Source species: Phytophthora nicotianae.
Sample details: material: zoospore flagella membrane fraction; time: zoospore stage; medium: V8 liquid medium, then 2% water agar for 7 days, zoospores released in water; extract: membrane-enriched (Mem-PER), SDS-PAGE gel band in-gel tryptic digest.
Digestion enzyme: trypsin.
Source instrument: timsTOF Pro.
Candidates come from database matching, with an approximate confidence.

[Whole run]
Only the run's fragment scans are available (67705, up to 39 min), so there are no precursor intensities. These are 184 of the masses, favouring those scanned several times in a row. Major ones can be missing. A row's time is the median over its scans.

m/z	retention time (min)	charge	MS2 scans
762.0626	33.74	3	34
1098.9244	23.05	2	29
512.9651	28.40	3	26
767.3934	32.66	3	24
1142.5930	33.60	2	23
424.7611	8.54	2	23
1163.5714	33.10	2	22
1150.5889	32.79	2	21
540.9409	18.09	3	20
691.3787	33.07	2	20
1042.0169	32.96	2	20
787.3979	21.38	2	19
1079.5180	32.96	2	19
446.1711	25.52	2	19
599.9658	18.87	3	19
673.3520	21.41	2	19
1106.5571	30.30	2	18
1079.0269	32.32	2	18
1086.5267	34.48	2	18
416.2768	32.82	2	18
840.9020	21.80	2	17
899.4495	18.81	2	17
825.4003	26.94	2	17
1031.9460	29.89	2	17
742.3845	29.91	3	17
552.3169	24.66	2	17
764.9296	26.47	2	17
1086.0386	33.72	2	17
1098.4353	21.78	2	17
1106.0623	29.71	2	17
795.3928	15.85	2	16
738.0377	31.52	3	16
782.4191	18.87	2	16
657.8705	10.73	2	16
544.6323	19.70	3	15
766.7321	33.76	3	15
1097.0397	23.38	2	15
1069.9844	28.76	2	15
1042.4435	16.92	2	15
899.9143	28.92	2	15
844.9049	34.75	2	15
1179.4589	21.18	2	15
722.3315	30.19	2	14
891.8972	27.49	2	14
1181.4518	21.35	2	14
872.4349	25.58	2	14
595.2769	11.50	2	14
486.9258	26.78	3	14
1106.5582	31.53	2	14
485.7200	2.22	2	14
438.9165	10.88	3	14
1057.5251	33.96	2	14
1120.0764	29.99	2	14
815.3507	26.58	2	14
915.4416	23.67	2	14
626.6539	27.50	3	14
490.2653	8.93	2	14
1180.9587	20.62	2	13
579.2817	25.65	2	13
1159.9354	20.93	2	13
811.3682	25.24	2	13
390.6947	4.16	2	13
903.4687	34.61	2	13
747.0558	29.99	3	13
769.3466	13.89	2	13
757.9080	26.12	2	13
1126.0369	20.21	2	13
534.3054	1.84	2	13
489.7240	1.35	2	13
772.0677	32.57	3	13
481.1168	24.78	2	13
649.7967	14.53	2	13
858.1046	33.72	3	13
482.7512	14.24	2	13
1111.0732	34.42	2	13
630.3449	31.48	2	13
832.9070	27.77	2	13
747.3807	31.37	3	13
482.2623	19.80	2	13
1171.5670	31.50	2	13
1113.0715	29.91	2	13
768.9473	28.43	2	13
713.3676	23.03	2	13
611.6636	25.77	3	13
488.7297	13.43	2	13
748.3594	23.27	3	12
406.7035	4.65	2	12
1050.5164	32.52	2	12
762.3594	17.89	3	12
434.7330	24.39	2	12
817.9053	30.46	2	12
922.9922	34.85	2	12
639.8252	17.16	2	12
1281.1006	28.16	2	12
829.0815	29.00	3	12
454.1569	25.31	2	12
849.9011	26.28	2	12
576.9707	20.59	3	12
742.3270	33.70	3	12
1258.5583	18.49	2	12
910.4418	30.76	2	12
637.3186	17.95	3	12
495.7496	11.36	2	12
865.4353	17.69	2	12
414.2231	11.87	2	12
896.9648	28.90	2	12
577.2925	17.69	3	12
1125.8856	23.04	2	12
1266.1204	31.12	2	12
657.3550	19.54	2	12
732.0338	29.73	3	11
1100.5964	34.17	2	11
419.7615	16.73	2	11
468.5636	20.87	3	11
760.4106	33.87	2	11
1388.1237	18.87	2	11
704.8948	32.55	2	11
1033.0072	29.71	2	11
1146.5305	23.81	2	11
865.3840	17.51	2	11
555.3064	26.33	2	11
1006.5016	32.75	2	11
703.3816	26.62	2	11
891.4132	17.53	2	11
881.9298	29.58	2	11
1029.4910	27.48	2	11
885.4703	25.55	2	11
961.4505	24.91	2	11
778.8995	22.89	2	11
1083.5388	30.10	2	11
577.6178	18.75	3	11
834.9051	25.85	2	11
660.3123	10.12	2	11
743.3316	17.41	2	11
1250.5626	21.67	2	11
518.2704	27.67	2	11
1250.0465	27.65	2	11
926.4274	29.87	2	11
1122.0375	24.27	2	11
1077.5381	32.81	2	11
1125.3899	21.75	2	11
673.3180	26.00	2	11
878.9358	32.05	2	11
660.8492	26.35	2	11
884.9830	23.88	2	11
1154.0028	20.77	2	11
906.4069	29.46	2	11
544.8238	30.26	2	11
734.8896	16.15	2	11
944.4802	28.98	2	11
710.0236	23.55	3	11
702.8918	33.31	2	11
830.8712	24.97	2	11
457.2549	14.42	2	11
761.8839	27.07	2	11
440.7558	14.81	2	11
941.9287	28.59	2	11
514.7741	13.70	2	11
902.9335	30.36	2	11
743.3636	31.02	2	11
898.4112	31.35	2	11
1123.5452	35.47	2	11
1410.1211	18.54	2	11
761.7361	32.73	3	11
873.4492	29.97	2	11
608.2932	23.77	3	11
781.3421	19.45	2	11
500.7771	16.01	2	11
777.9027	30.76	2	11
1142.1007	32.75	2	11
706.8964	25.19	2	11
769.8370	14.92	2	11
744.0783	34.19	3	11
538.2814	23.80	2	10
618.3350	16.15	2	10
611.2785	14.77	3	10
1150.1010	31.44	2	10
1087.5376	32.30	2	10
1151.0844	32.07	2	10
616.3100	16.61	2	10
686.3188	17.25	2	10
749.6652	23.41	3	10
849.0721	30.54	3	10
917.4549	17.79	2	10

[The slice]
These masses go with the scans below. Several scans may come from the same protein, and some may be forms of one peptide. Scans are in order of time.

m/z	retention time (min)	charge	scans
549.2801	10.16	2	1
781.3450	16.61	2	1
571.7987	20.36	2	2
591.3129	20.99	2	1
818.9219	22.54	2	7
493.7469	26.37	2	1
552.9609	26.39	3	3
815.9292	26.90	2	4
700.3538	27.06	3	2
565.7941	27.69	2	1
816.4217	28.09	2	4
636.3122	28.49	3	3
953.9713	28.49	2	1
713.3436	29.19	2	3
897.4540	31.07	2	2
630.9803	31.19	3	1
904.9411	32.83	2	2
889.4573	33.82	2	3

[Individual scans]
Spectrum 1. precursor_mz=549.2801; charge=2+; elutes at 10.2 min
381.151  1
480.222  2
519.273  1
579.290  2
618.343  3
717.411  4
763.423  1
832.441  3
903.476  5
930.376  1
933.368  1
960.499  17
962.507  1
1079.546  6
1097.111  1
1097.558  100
Candidate peptides:
- HGADVVLAC[Carbamidomethyl]R - 99%
Peak identities: 381.151 [b4], 480.222 [b5], 519.273 [y4], 579.290 [b6], 618.343 [y5], 717.411 [y6], 832.441 [y7], 903.476 [y8], 960.499 [y9], 1097.558 [prec]

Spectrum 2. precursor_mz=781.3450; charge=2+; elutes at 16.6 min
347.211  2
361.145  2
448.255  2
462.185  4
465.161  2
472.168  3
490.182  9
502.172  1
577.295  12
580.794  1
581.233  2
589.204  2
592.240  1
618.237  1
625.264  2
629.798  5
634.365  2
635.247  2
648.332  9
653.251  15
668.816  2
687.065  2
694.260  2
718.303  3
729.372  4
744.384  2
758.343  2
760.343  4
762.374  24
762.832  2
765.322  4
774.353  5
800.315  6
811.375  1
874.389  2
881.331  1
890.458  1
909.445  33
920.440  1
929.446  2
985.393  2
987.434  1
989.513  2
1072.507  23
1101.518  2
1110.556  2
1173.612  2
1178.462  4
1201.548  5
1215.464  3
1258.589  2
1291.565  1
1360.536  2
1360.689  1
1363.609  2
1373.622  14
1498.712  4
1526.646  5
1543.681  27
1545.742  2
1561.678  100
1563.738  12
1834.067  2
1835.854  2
Candidate peptides:
- STDGEYFNAETTAR - 99%
Peak identities: 448.255 [y4], 462.185 [a5], 465.161 [internal DGEY], 472.168 [b5-H2O], 490.182 [b5], 577.295 [y5], 629.798 [y11(2+)], 648.332 [y6], 653.251 [b6], 762.374 [y7], 800.315 [b7], 909.445 [y8], 985.393 [b9], 1072.507 [y9], 1201.548 [y10], 1215.464 [b11], 1258.589 [y11], 1373.622 [y12], 1561.678 [prec]

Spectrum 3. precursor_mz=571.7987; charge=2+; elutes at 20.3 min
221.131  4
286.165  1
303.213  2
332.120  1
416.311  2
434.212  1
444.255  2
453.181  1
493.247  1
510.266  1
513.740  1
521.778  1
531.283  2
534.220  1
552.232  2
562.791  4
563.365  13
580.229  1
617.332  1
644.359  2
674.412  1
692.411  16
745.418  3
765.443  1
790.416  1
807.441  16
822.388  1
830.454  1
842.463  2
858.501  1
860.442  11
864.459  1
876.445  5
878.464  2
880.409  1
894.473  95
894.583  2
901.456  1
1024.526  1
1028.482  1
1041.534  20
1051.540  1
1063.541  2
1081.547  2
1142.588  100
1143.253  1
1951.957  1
Candidate peptides:
- TFSDEFLKR - 99%
Peak identities: 221.131 [a2], 303.213 [y2], 552.232 [a5], 562.791 [prec-H2O(2+)], 563.365 [y4], 580.229 [b5], 692.411 [y5], 790.416 [y6-NH3], 807.441 [y6], 876.445 [y7-H2O], 894.473 [y7], 1024.526 [y8-NH3], 1041.534 [y8], 1142.588 [prec]

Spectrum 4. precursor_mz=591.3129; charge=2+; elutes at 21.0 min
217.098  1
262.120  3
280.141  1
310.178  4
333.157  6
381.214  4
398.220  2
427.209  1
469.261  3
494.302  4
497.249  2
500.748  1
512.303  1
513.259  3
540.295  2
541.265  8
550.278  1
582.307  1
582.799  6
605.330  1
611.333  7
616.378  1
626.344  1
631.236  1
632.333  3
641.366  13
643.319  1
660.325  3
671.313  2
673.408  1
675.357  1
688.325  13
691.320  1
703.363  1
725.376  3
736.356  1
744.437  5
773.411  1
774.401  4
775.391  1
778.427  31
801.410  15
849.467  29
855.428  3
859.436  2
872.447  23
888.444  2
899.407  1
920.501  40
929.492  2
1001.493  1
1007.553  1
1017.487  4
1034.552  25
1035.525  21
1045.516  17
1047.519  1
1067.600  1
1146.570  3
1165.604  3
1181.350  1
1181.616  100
Candidate peptides:
- FNAAHFIAYK - 99%
Peak identities: 262.120 [b2], 280.141 [internal AAH], 310.178 [y2], 333.157 [b3], 381.214 [y3], 398.220 [internal HFI], 427.209 [internal AAHF], 469.261 [internal AHFI], 494.302 [y4], 513.259 [a5], 541.265 [b5], 582.307 [prec-H2O(2+)], 582.799 [prec-NH3(2+)], 641.366 [y5], 660.325 [a6], 688.325 [b6], 773.411 [a7], 778.427 [y6], 801.410 [b7], 849.467 [y7], 855.428 [b8-NH3], 872.447 [b8], 920.501 [y8], 1017.487 [b9-H2O], 1034.552 [y9], 1035.525 [b9], 1181.616 [prec]

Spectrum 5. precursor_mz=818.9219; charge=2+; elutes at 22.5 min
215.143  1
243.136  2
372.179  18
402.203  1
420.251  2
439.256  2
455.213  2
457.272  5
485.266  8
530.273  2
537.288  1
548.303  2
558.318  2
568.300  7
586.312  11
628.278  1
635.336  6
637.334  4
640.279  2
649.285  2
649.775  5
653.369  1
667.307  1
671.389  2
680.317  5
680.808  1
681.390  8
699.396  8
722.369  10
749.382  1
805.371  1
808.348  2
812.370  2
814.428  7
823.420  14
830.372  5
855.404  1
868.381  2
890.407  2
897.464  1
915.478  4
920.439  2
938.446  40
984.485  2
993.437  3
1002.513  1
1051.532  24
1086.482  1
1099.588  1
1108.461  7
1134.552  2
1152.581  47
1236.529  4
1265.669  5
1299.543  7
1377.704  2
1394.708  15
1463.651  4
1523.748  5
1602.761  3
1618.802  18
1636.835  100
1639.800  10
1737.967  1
Candidate peptides:
- IEEITLDTSSQSSVK - 99%
Peak identities: 215.143 [a2], 243.136 [b2], 372.179 [b3], 402.203 [internal QSSV], 420.251 [y4], 457.272 [a4], 485.266 [b4], 548.303 [y5], 558.318 [a5], 568.300 [b5-H2O], 586.312 [b5], 635.336 [y6], 681.390 [b6-H2O], 699.396 [b6], 722.369 [y7], 814.428 [b7], 823.420 [y8], 897.464 [b8-H2O], 915.478 [b8], 920.439 [y9-H2O], 938.446 [y9], 984.485 [b9-H2O], 1002.513 [b9], 1051.532 [y10], 1134.552 [y11-H2O], 1152.581 [y11], 1265.669 [y12], 1377.704 [y13-NH3], 1394.708 [y13], 1523.748 [y14], 1636.835 [prec]

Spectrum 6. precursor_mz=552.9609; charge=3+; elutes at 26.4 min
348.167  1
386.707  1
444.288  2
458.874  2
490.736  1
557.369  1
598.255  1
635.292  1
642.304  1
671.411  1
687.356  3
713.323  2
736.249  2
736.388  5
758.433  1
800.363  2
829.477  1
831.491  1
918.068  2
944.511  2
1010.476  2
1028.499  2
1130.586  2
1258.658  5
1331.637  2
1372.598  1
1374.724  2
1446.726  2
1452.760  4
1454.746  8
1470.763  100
Candidate peptides:
- SVPDKWDASNIPSLK - 99%
Peak identities: 444.288 [y4], 557.369 [y5], 671.411 [y6], 687.356 [y12(2+)], 713.323 [internal PDKWDA], 758.433 [y7], 829.477 [y8], 944.511 [y9], 1130.586 [y10], 1258.658 [y11], 1452.760 [y13-H2O], 1470.763 [y13]

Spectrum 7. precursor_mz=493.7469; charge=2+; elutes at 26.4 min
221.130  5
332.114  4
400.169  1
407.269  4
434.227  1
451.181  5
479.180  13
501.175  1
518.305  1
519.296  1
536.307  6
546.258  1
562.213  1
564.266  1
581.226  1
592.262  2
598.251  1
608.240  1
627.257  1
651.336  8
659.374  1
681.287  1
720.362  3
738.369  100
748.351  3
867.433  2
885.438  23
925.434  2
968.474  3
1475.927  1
Compared with scan 3, this peptide measures about 156.10 Da lighter. Shifted by that mass: that scan's y4 to 407.269 (y3 here), y5 to 536.307 (y4 here), y6 to 651.336 (y5 here), y7 to 738.369 (y6 here), y8 to 885.438 (y7 here).
Candidate peptides:
- TFSDEFLK - 99%
Peak identities: 221.130 [a2], 407.269 [y3], 451.181 [b4], 479.180 [internal FSDE], 518.305 [y4-H2O], 536.307 [y4], 562.213 [b5-H2O], 651.336 [y5], 720.362 [y6-H2O], 738.369 [y6], 867.433 [y7-H2O], 885.438 [y7]

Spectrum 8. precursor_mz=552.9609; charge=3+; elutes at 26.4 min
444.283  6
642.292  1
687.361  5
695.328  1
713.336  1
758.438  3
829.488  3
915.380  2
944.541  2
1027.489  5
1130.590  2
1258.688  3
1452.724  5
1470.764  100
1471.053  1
The same precursor as scan 6 and at about the same time. Shared peaks include scan 6's y4, y7, y8, y10, y12(2+) and y13.
Candidate peptides:
- SVPDKWDASNIPSLK - 99%
Peak identities: 444.283 [y4], 642.292 [internal PDKWD], 687.361 [y12(2+)], 758.438 [y7], 829.488 [y8], 1130.590 [y10], 1258.688 [y11], 1470.764 [y13]

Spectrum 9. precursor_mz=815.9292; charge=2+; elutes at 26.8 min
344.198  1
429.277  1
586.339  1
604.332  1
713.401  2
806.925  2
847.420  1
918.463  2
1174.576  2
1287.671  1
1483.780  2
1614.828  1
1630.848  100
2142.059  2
Candidate peptides:
- FPVLQQAQDATGVEK - 90%
Peak identities: 344.198 [b3], 604.332 [y6], 713.401 [b6], 806.925 [prec-H2O(2+)], 847.420 [y8], 918.463 [y9], 1174.576 [y11], 1287.671 [y12], 1483.780 [y14], 1630.848 [prec]

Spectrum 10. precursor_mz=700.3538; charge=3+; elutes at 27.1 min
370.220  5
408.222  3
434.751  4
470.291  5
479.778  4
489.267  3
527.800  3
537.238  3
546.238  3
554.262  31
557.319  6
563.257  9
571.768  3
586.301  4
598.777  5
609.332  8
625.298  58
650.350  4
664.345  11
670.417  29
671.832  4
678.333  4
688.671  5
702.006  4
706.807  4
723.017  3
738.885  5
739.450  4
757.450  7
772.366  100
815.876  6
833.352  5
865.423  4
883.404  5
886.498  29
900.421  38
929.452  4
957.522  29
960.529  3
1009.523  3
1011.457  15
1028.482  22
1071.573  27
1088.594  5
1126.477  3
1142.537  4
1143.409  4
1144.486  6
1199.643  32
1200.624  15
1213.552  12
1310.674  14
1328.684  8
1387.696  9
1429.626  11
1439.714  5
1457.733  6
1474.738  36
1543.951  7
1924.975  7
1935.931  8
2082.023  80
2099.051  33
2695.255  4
Candidate peptides:
- KIEVSISEANQQFASYER - 99%
Peak identities: 370.220 [b7-H2O(2+)], 434.751 [b8-H2O(2+)], 470.291 [b4], 537.238 [y4-NH3], 554.262 [y4], 557.319 [b5], 563.257 [y9-NH3(2+)], 571.768 [y9(2+)], 598.777 [y10-NH3(2+)], 625.298 [y5], 664.345 [b12(2+)], 670.417 [b6], 706.807 [y12-NH3(2+)], 757.450 [b7], 772.366 [y6], 883.404 [y7-NH3], 886.498 [b8], 900.421 [y7], 929.452 [y16(2+)], 957.522 [b9], 1011.457 [y8-NH3], 1028.482 [y8], 1071.573 [b10], 1142.537 [y9], 1199.643 [b11], 1213.552 [y10], 1310.674 [b12-NH3], 1429.626 [y12], 1457.733 [b13-NH3], 1474.738 [b13], 2099.051 [prec]

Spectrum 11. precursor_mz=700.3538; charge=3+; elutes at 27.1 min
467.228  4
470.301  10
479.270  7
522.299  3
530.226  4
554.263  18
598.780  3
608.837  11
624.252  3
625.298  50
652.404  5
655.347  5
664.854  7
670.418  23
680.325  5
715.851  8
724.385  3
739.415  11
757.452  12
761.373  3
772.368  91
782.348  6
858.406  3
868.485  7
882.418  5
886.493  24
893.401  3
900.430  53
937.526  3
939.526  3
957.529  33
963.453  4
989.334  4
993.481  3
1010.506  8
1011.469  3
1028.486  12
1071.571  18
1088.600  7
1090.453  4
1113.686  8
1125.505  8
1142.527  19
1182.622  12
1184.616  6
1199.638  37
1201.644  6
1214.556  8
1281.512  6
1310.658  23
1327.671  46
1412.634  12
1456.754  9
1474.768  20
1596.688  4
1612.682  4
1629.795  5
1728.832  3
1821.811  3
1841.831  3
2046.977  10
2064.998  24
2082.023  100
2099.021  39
The same precursor as scan 10 and at about the same time. Shared peaks include that scan's b11, b13, y4, y5, y6, y7, y8 and y9.
Candidate peptides:
- KIEVSISEANQQFASYER - 99%
Peak identities: 467.228 [y3], 470.301 [b4], 479.270 [b9(2+)], 554.263 [y4], 598.780 [y10-NH3(2+)], 625.298 [y5], 652.404 [b6-H2O], 655.347 [b12-H2O(2+)], 670.418 [b6], 757.452 [b7], 772.368 [y6], 868.485 [b8-H2O], 882.418 [y7-H2O], 886.493 [b8], 900.430 [y7], 939.526 [b9-H2O], 957.529 [b9], 1011.469 [y8-NH3], 1028.486 [y8], 1071.571 [b10], 1125.505 [y9-NH3], 1142.527 [y9], 1199.638 [b11], 1310.658 [b12-NH3], 1456.754 [b13-H2O], 1474.768 [b13], 1728.832 [y15]

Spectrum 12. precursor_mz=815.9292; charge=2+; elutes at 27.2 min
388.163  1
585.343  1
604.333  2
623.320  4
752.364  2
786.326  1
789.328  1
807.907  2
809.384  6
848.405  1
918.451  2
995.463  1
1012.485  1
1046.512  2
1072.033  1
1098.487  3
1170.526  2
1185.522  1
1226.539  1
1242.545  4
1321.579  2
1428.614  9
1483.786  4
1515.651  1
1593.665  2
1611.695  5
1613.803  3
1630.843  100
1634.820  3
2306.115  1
The same precursor as scan 9 and at about the same time. Shared peaks include scan 9's y6, y9 and y14.
Candidate peptides:
- FPVLQQAQDATGVEK - 90%
Peak identities: 585.343 [b5], 604.333 [y6], 918.451 [y9], 1046.512 [y10], 1483.786 [y14], 1630.843 [prec]

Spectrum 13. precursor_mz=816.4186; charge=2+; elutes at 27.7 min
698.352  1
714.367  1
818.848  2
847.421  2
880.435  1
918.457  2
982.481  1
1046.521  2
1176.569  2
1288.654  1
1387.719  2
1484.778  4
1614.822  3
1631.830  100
Against scan 9, this peptide measures about 0.98 Da heavier. The peaks in common include that scan's y8 and y9. Shifted by that mass: that scan's y12 to 1288.654, y14 to 1484.778.
Candidate peptides:
- FPVLQ[Deamidated]QAQDATGVEK - 85%
Peak identities: 847.421 [y8], 918.457 [y9], 1046.521 [y10], 1288.654 [y12], 1387.719 [y13], 1484.778 [y14]

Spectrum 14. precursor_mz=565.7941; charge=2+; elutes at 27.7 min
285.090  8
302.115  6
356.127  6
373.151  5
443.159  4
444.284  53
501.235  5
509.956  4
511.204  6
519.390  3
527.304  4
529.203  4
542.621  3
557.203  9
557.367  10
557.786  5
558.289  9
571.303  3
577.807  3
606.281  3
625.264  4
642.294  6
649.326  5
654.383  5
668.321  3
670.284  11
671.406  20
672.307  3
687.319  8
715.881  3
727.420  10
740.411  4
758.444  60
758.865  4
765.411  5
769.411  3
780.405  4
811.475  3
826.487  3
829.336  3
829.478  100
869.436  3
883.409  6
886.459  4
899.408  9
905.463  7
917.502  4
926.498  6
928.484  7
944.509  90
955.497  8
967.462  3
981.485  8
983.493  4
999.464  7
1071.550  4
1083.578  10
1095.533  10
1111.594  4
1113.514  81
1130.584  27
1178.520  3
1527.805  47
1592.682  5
Compared with scan 6, this peptide measures about 526.29 Da lighter. Recurring here: that scan's y4, y5, y6, y7, y8 and y9.
Candidate peptides:
- WDASNIPSLK - 99%
Peak identities: 302.115 [b2], 373.151 [b3], 444.284 [y4], 557.203 [b5-NH3], 557.367 [y5], 654.383 [y6-NH3], 670.284 [b6-NH3], 671.406 [y6], 687.319 [b6], 758.444 [y7], 811.475 [y8-H2O], 829.478 [y8], 926.498 [y9-H2O], 944.509 [y9], 967.462 [b9-NH3], 1130.584 [prec]

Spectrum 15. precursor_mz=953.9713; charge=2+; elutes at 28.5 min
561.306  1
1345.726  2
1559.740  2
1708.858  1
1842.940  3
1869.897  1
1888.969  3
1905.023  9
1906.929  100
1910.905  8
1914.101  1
Candidate peptides:
- ISFDGTNVHILTEDM[Oxidation]AK - 60%
Peak identities: 1559.740 [y14], 1906.929 [prec]

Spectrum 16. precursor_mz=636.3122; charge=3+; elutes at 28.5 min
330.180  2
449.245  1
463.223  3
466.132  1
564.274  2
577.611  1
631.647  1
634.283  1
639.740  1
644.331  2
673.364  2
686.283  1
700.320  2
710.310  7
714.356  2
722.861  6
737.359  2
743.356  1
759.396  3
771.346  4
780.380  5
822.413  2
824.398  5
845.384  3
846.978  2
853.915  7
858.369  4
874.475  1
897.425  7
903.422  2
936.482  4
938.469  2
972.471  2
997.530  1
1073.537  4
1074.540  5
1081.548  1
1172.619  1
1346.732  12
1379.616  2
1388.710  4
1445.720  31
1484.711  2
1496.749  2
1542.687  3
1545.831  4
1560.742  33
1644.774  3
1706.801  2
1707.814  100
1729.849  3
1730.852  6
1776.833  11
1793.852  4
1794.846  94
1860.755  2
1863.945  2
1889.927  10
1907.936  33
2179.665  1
Candidate peptides:
- ISFDGTNVHILTEDM[Oxidation]AK - 99%
Peak identities: 330.180 [b3-H2O], 463.223 [b4], 710.310 [y6], 714.356 [b13(2+)], 722.861 [y13(2+)], 759.396 [y7-CH4SO], 780.380 [y14(2+)], 845.384 [b15(2+)], 853.915 [y15(2+)], 897.425 [y16(2+)], 936.482 [y8], 1073.537 [y9], 1074.540 [y9 13C], 1172.619 [y10], 1542.687 [y14-NH3], 1706.801 [y15], 1729.849 [y16-CH4SO], 1776.833 [y16-NH3], 1793.852 [y16]

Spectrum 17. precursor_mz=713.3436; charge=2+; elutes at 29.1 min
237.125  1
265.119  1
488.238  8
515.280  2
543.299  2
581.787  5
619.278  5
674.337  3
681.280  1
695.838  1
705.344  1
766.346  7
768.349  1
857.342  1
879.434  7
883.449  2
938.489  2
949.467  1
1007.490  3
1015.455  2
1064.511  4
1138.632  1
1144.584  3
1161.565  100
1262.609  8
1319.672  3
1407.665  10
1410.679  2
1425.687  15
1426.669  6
Candidate peptides:
- YTPGQLFMPEDK - 99%
Peak identities: 237.125 [a2], 265.119 [b2], 488.238 [y4], 619.278 [y5], 674.337 [internal PGQLFM], 766.346 [y6], 879.434 [y7], 1007.490 [y8], 1064.511 [y9], 1161.565 [y10], 1262.609 [y11]

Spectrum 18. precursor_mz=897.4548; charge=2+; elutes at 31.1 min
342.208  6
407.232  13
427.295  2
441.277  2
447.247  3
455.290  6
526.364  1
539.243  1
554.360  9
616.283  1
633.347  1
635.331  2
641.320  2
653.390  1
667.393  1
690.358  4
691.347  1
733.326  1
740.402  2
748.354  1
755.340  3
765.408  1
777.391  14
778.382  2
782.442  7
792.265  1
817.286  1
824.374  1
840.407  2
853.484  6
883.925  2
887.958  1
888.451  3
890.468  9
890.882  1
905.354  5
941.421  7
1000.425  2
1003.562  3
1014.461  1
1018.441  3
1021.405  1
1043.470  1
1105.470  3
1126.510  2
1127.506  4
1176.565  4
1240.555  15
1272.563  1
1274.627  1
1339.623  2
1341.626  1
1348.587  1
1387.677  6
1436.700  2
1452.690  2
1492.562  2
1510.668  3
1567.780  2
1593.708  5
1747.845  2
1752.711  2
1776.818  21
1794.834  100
Candidate peptides:
- LDILVNNAGC[Carbamidomethyl]M[Oxidation]GLPYK - 90%
Peak identities: 342.208 [b3], 407.232 [y3], 427.295 [a4], 441.277 [internal DILV], 455.290 [b4], 526.364 [a5], 554.360 [b5], 782.442 [b7], 853.484 [b8], 888.451 [prec-H2O(2+)], 941.421 [y8], 1126.510 [y10], 1240.555 [y11], 1339.623 [y12], 1387.677 [b13]

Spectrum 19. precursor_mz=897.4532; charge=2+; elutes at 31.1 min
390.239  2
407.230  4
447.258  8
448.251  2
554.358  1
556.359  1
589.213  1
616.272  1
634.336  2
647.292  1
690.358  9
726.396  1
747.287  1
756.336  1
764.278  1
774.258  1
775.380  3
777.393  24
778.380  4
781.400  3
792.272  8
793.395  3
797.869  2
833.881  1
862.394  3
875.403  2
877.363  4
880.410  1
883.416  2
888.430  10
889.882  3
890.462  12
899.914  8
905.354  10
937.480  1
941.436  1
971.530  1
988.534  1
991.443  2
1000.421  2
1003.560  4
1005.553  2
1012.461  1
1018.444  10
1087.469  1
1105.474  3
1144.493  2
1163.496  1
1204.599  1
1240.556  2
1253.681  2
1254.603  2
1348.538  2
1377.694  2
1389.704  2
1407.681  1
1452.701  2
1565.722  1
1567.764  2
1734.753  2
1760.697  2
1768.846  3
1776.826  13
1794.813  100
Same precursor as scan 18 and at about the same time. Shared peaks include that scan's b5, y3, y8 and y11.
Candidate peptides:
- LDILVNNAGC[Carbamidomethyl]M[Oxidation]GLPYK - 90%
Peak identities: 407.230 [y3], 554.358 [b5], 941.436 [y8], 1012.461 [y9], 1240.556 [y11], 1452.701 [y13]

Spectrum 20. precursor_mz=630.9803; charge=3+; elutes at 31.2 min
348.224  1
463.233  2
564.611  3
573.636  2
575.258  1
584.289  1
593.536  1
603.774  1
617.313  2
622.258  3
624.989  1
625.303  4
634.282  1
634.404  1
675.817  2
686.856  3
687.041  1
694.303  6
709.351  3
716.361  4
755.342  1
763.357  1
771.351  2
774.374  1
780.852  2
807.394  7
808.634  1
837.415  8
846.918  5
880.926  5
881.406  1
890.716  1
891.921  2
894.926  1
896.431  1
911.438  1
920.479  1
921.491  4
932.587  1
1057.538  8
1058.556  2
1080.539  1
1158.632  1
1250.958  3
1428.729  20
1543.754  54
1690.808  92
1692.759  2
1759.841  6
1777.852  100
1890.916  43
Relative to scan 16, the neutral mass is about 16.00 Da lighter. Moved by the same mass: scan 16's y6 to 694.303, y8 to 920.479, y9 to 1057.538, y15 to 1690.808, y16 to 1777.852.
Candidate peptides:
- ISFDGTNVHILTEDMAK - 99%
Peak identities: 575.258 [y5-H2O], 624.989 [prec-H2O(3+)], 625.303 [prec-NH3(3+)], 694.303 [y6], 763.357 [b14-NH3(2+)], 807.394 [y7], 880.926 [y16-NH3(2+)], 920.479 [y8], 1057.538 [y9], 1428.729 [y13], 1543.754 [y14], 1690.808 [y15], 1759.841 [y16-H2O], 1777.852 [y16]

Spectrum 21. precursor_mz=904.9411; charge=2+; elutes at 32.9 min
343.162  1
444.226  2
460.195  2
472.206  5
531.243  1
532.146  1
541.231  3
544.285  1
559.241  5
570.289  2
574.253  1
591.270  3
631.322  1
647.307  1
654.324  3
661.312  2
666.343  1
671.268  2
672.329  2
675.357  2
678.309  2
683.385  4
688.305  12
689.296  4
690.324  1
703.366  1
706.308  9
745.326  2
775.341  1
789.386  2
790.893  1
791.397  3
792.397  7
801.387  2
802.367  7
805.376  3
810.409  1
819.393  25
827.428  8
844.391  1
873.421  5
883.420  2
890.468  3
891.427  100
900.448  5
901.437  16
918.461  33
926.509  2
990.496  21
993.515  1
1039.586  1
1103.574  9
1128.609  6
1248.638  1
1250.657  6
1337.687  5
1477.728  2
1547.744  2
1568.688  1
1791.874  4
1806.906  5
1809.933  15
Candidate peptides:
- DLNESFLVPM[Oxidation]NSDALK - 90%
Peak identities: 343.162 [b3], 472.206 [b4], 531.243 [a5], 541.231 [b5-H2O], 559.241 [b5], 678.309 [a6], 688.305 [b6-H2O], 706.308 [b6], 790.893 [y14(2+)], 791.397 [a7], 801.387 [b7-H2O], 802.367 [b7-NH3], 819.393 [b7], 827.428 [y8-CH4SO], 873.421 [y8-H2O], 890.468 [a8], 891.427 [y8], 900.448 [b8-H2O], 901.437 [b8-NH3], 918.461 [b8], 990.496 [y9], 1039.586 [y10-CH4SO], 1103.574 [y10], 1250.657 [y11], 1337.687 [y12]

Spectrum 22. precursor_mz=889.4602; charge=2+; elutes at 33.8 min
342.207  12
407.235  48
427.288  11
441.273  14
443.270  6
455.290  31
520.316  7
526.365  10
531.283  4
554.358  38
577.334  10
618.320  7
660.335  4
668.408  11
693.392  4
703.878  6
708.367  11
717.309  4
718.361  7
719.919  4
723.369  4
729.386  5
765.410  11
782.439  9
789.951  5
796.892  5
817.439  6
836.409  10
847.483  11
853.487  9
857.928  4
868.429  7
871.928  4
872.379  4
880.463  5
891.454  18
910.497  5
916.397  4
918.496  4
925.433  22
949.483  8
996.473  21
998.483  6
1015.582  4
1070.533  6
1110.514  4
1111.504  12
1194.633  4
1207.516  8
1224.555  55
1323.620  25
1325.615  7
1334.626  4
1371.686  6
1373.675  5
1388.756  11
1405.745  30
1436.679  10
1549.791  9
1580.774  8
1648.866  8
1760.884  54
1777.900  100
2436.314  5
Relative to scan 19, the neutral mass is about 15.99 Da lighter. Shared peaks include that scan's b5 and y3. Shifted by that mass: that scan's y8 to 925.433, y9 to 996.473, y11 to 1224.555.
Candidate peptides:
- LDILVNNAGC[Carbamidomethyl]MGLPYK - 99%
Peak identities: 342.207 [b3], 407.235 [y3], 441.273 [internal DILV], 455.290 [b4], 520.316 [y4], 526.365 [a5], 554.358 [b5], 577.334 [y5], 668.408 [b6], 708.367 [y6], 765.410 [b7-NH3], 782.439 [b7], 853.487 [b8], 880.463 [prec-H2O(2+)], 910.497 [b9], 925.433 [y8], 996.473 [y9], 1070.533 [b10], 1110.514 [y10], 1207.516 [y11-NH3], 1224.555 [y11], 1323.620 [y12], 1371.686 [b13], 1436.679 [y13], 1549.791 [y14], 1777.900 [prec]

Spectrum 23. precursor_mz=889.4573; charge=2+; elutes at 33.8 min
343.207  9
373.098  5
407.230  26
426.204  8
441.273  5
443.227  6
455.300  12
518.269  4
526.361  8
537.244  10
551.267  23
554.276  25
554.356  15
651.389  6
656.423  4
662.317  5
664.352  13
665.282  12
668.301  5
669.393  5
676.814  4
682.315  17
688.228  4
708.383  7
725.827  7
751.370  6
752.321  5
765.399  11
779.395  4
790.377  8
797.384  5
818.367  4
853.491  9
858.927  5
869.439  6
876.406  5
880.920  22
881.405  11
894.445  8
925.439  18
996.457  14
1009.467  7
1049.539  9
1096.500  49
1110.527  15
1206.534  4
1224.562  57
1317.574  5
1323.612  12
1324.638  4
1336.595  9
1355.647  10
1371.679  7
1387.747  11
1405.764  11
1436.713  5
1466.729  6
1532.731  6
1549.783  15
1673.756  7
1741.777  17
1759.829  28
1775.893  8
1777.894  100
Same precursor as scan 22 and at about the same time. Recurring here: that scan's y3, y6, y8, y9, y10, y11, y12 and y14.
Candidate peptides:
- LDILVNNAGC[Carbamidomethyl]MGLPYK - 99%
Peak identities: 407.230 [y3], 441.273 [internal DILV], 526.361 [a5], 554.356 [b5], 662.317 [y12(2+)], 708.383 [y6], 765.399 [b7-NH3], 853.491 [b8], 925.439 [y8], 996.457 [y9], 1110.527 [y10], 1224.562 [y11], 1323.612 [y12], 1371.679 [b13], 1436.713 [y13], 1532.731 [y14-NH3], 1549.783 [y14]

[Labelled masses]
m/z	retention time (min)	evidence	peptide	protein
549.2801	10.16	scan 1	HGADVVLAC[Carbamidomethyl]R	WW domain-containing oxidoreductase (W2IX49)
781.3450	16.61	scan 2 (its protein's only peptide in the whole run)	STDGEYFNAETTAR	Necrosis inducing protein NPP1 type (W2K314) (rests on one peptide)
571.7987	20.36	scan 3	TFSDEFLKR	WW domain-containing oxidoreductase (W2IX49)
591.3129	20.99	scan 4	FNAAHFIAYK	6-pyruvoyltetrahydropterin synthase (A0A0W8DKI8)
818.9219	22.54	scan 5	IEEITLDTSSQSSVK	WW domain-containing oxidoreductase (W2IX49)
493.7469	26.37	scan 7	TFSDEFLK	WW domain-containing oxidoreductase (W2IX49)
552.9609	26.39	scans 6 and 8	SVPDKWDASNIPSLK	WW domain-containing oxidoreductase (W2IX49)
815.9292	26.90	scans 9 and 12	FPVLQQAQDATGVEK	Receptor expression-enhancing protein 5 (A0A0W8C6C3)
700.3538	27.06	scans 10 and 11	KIEVSISEANQQFASYER	6-pyruvoyltetrahydropterin synthase (A0A0W8DKI8)
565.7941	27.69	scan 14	WDASNIPSLK	WW domain-containing oxidoreductase (W2IX49)
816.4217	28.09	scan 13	FPVLQ[Deamidated]QAQDATGVEK	Receptor expression-enhancing protein 5 (A0A0W8C6C3)
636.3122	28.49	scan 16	ISFDGTNVHILTEDM[Oxidation]AK	6-pyruvoyltetrahydropterin synthase (A0A0W8DKI8)
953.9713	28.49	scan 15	ISFDGTNVHILTEDM[Oxidation]AK (uncertain)	6-pyruvoyltetrahydropterin synthase (A0A0W8DKI8), if the peptide is right
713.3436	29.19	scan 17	YTPGQLFMPEDK	WW domain-containing oxidoreductase (W2IX49)
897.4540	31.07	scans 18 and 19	LDILVNNAGC[Carbamidomethyl]M[Oxidation]GLPYK	WW domain-containing oxidoreductase (W2IX49)
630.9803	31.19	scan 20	ISFDGTNVHILTEDMAK	6-pyruvoyltetrahydropterin synthase (A0A0W8DKI8)
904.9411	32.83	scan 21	DLNESFLVPM[Oxidation]NSDALK	6-pyruvoyltetrahydropterin synthase (A0A0W8DKI8)
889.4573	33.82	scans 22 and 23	LDILVNNAGC[Carbamidomethyl]MGLPYK	WW domain-containing oxidoreductase (W2IX49)

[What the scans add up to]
- Scans 1, 3, 5, 6, 7, 8, 14, 17, 18, 19, 22 and 23: 8 peptides of WW domain-containing oxidoreductase (AM587_10010599, W2IX49). These scans cover residues 14-28, 52-61, 86-109, 113-128 and 177-188 of its 329 residues.
- Scans 4, 10, 11, 16, 20 and 21: 4 peptides of 6-pyruvoyltetrahydropterin synthase (AM587_10006982, A0A0W8DKI8). These scans cover residues 213-222, 265-297 and 342-359 of its 363 residues. Scan 15 may belong here too.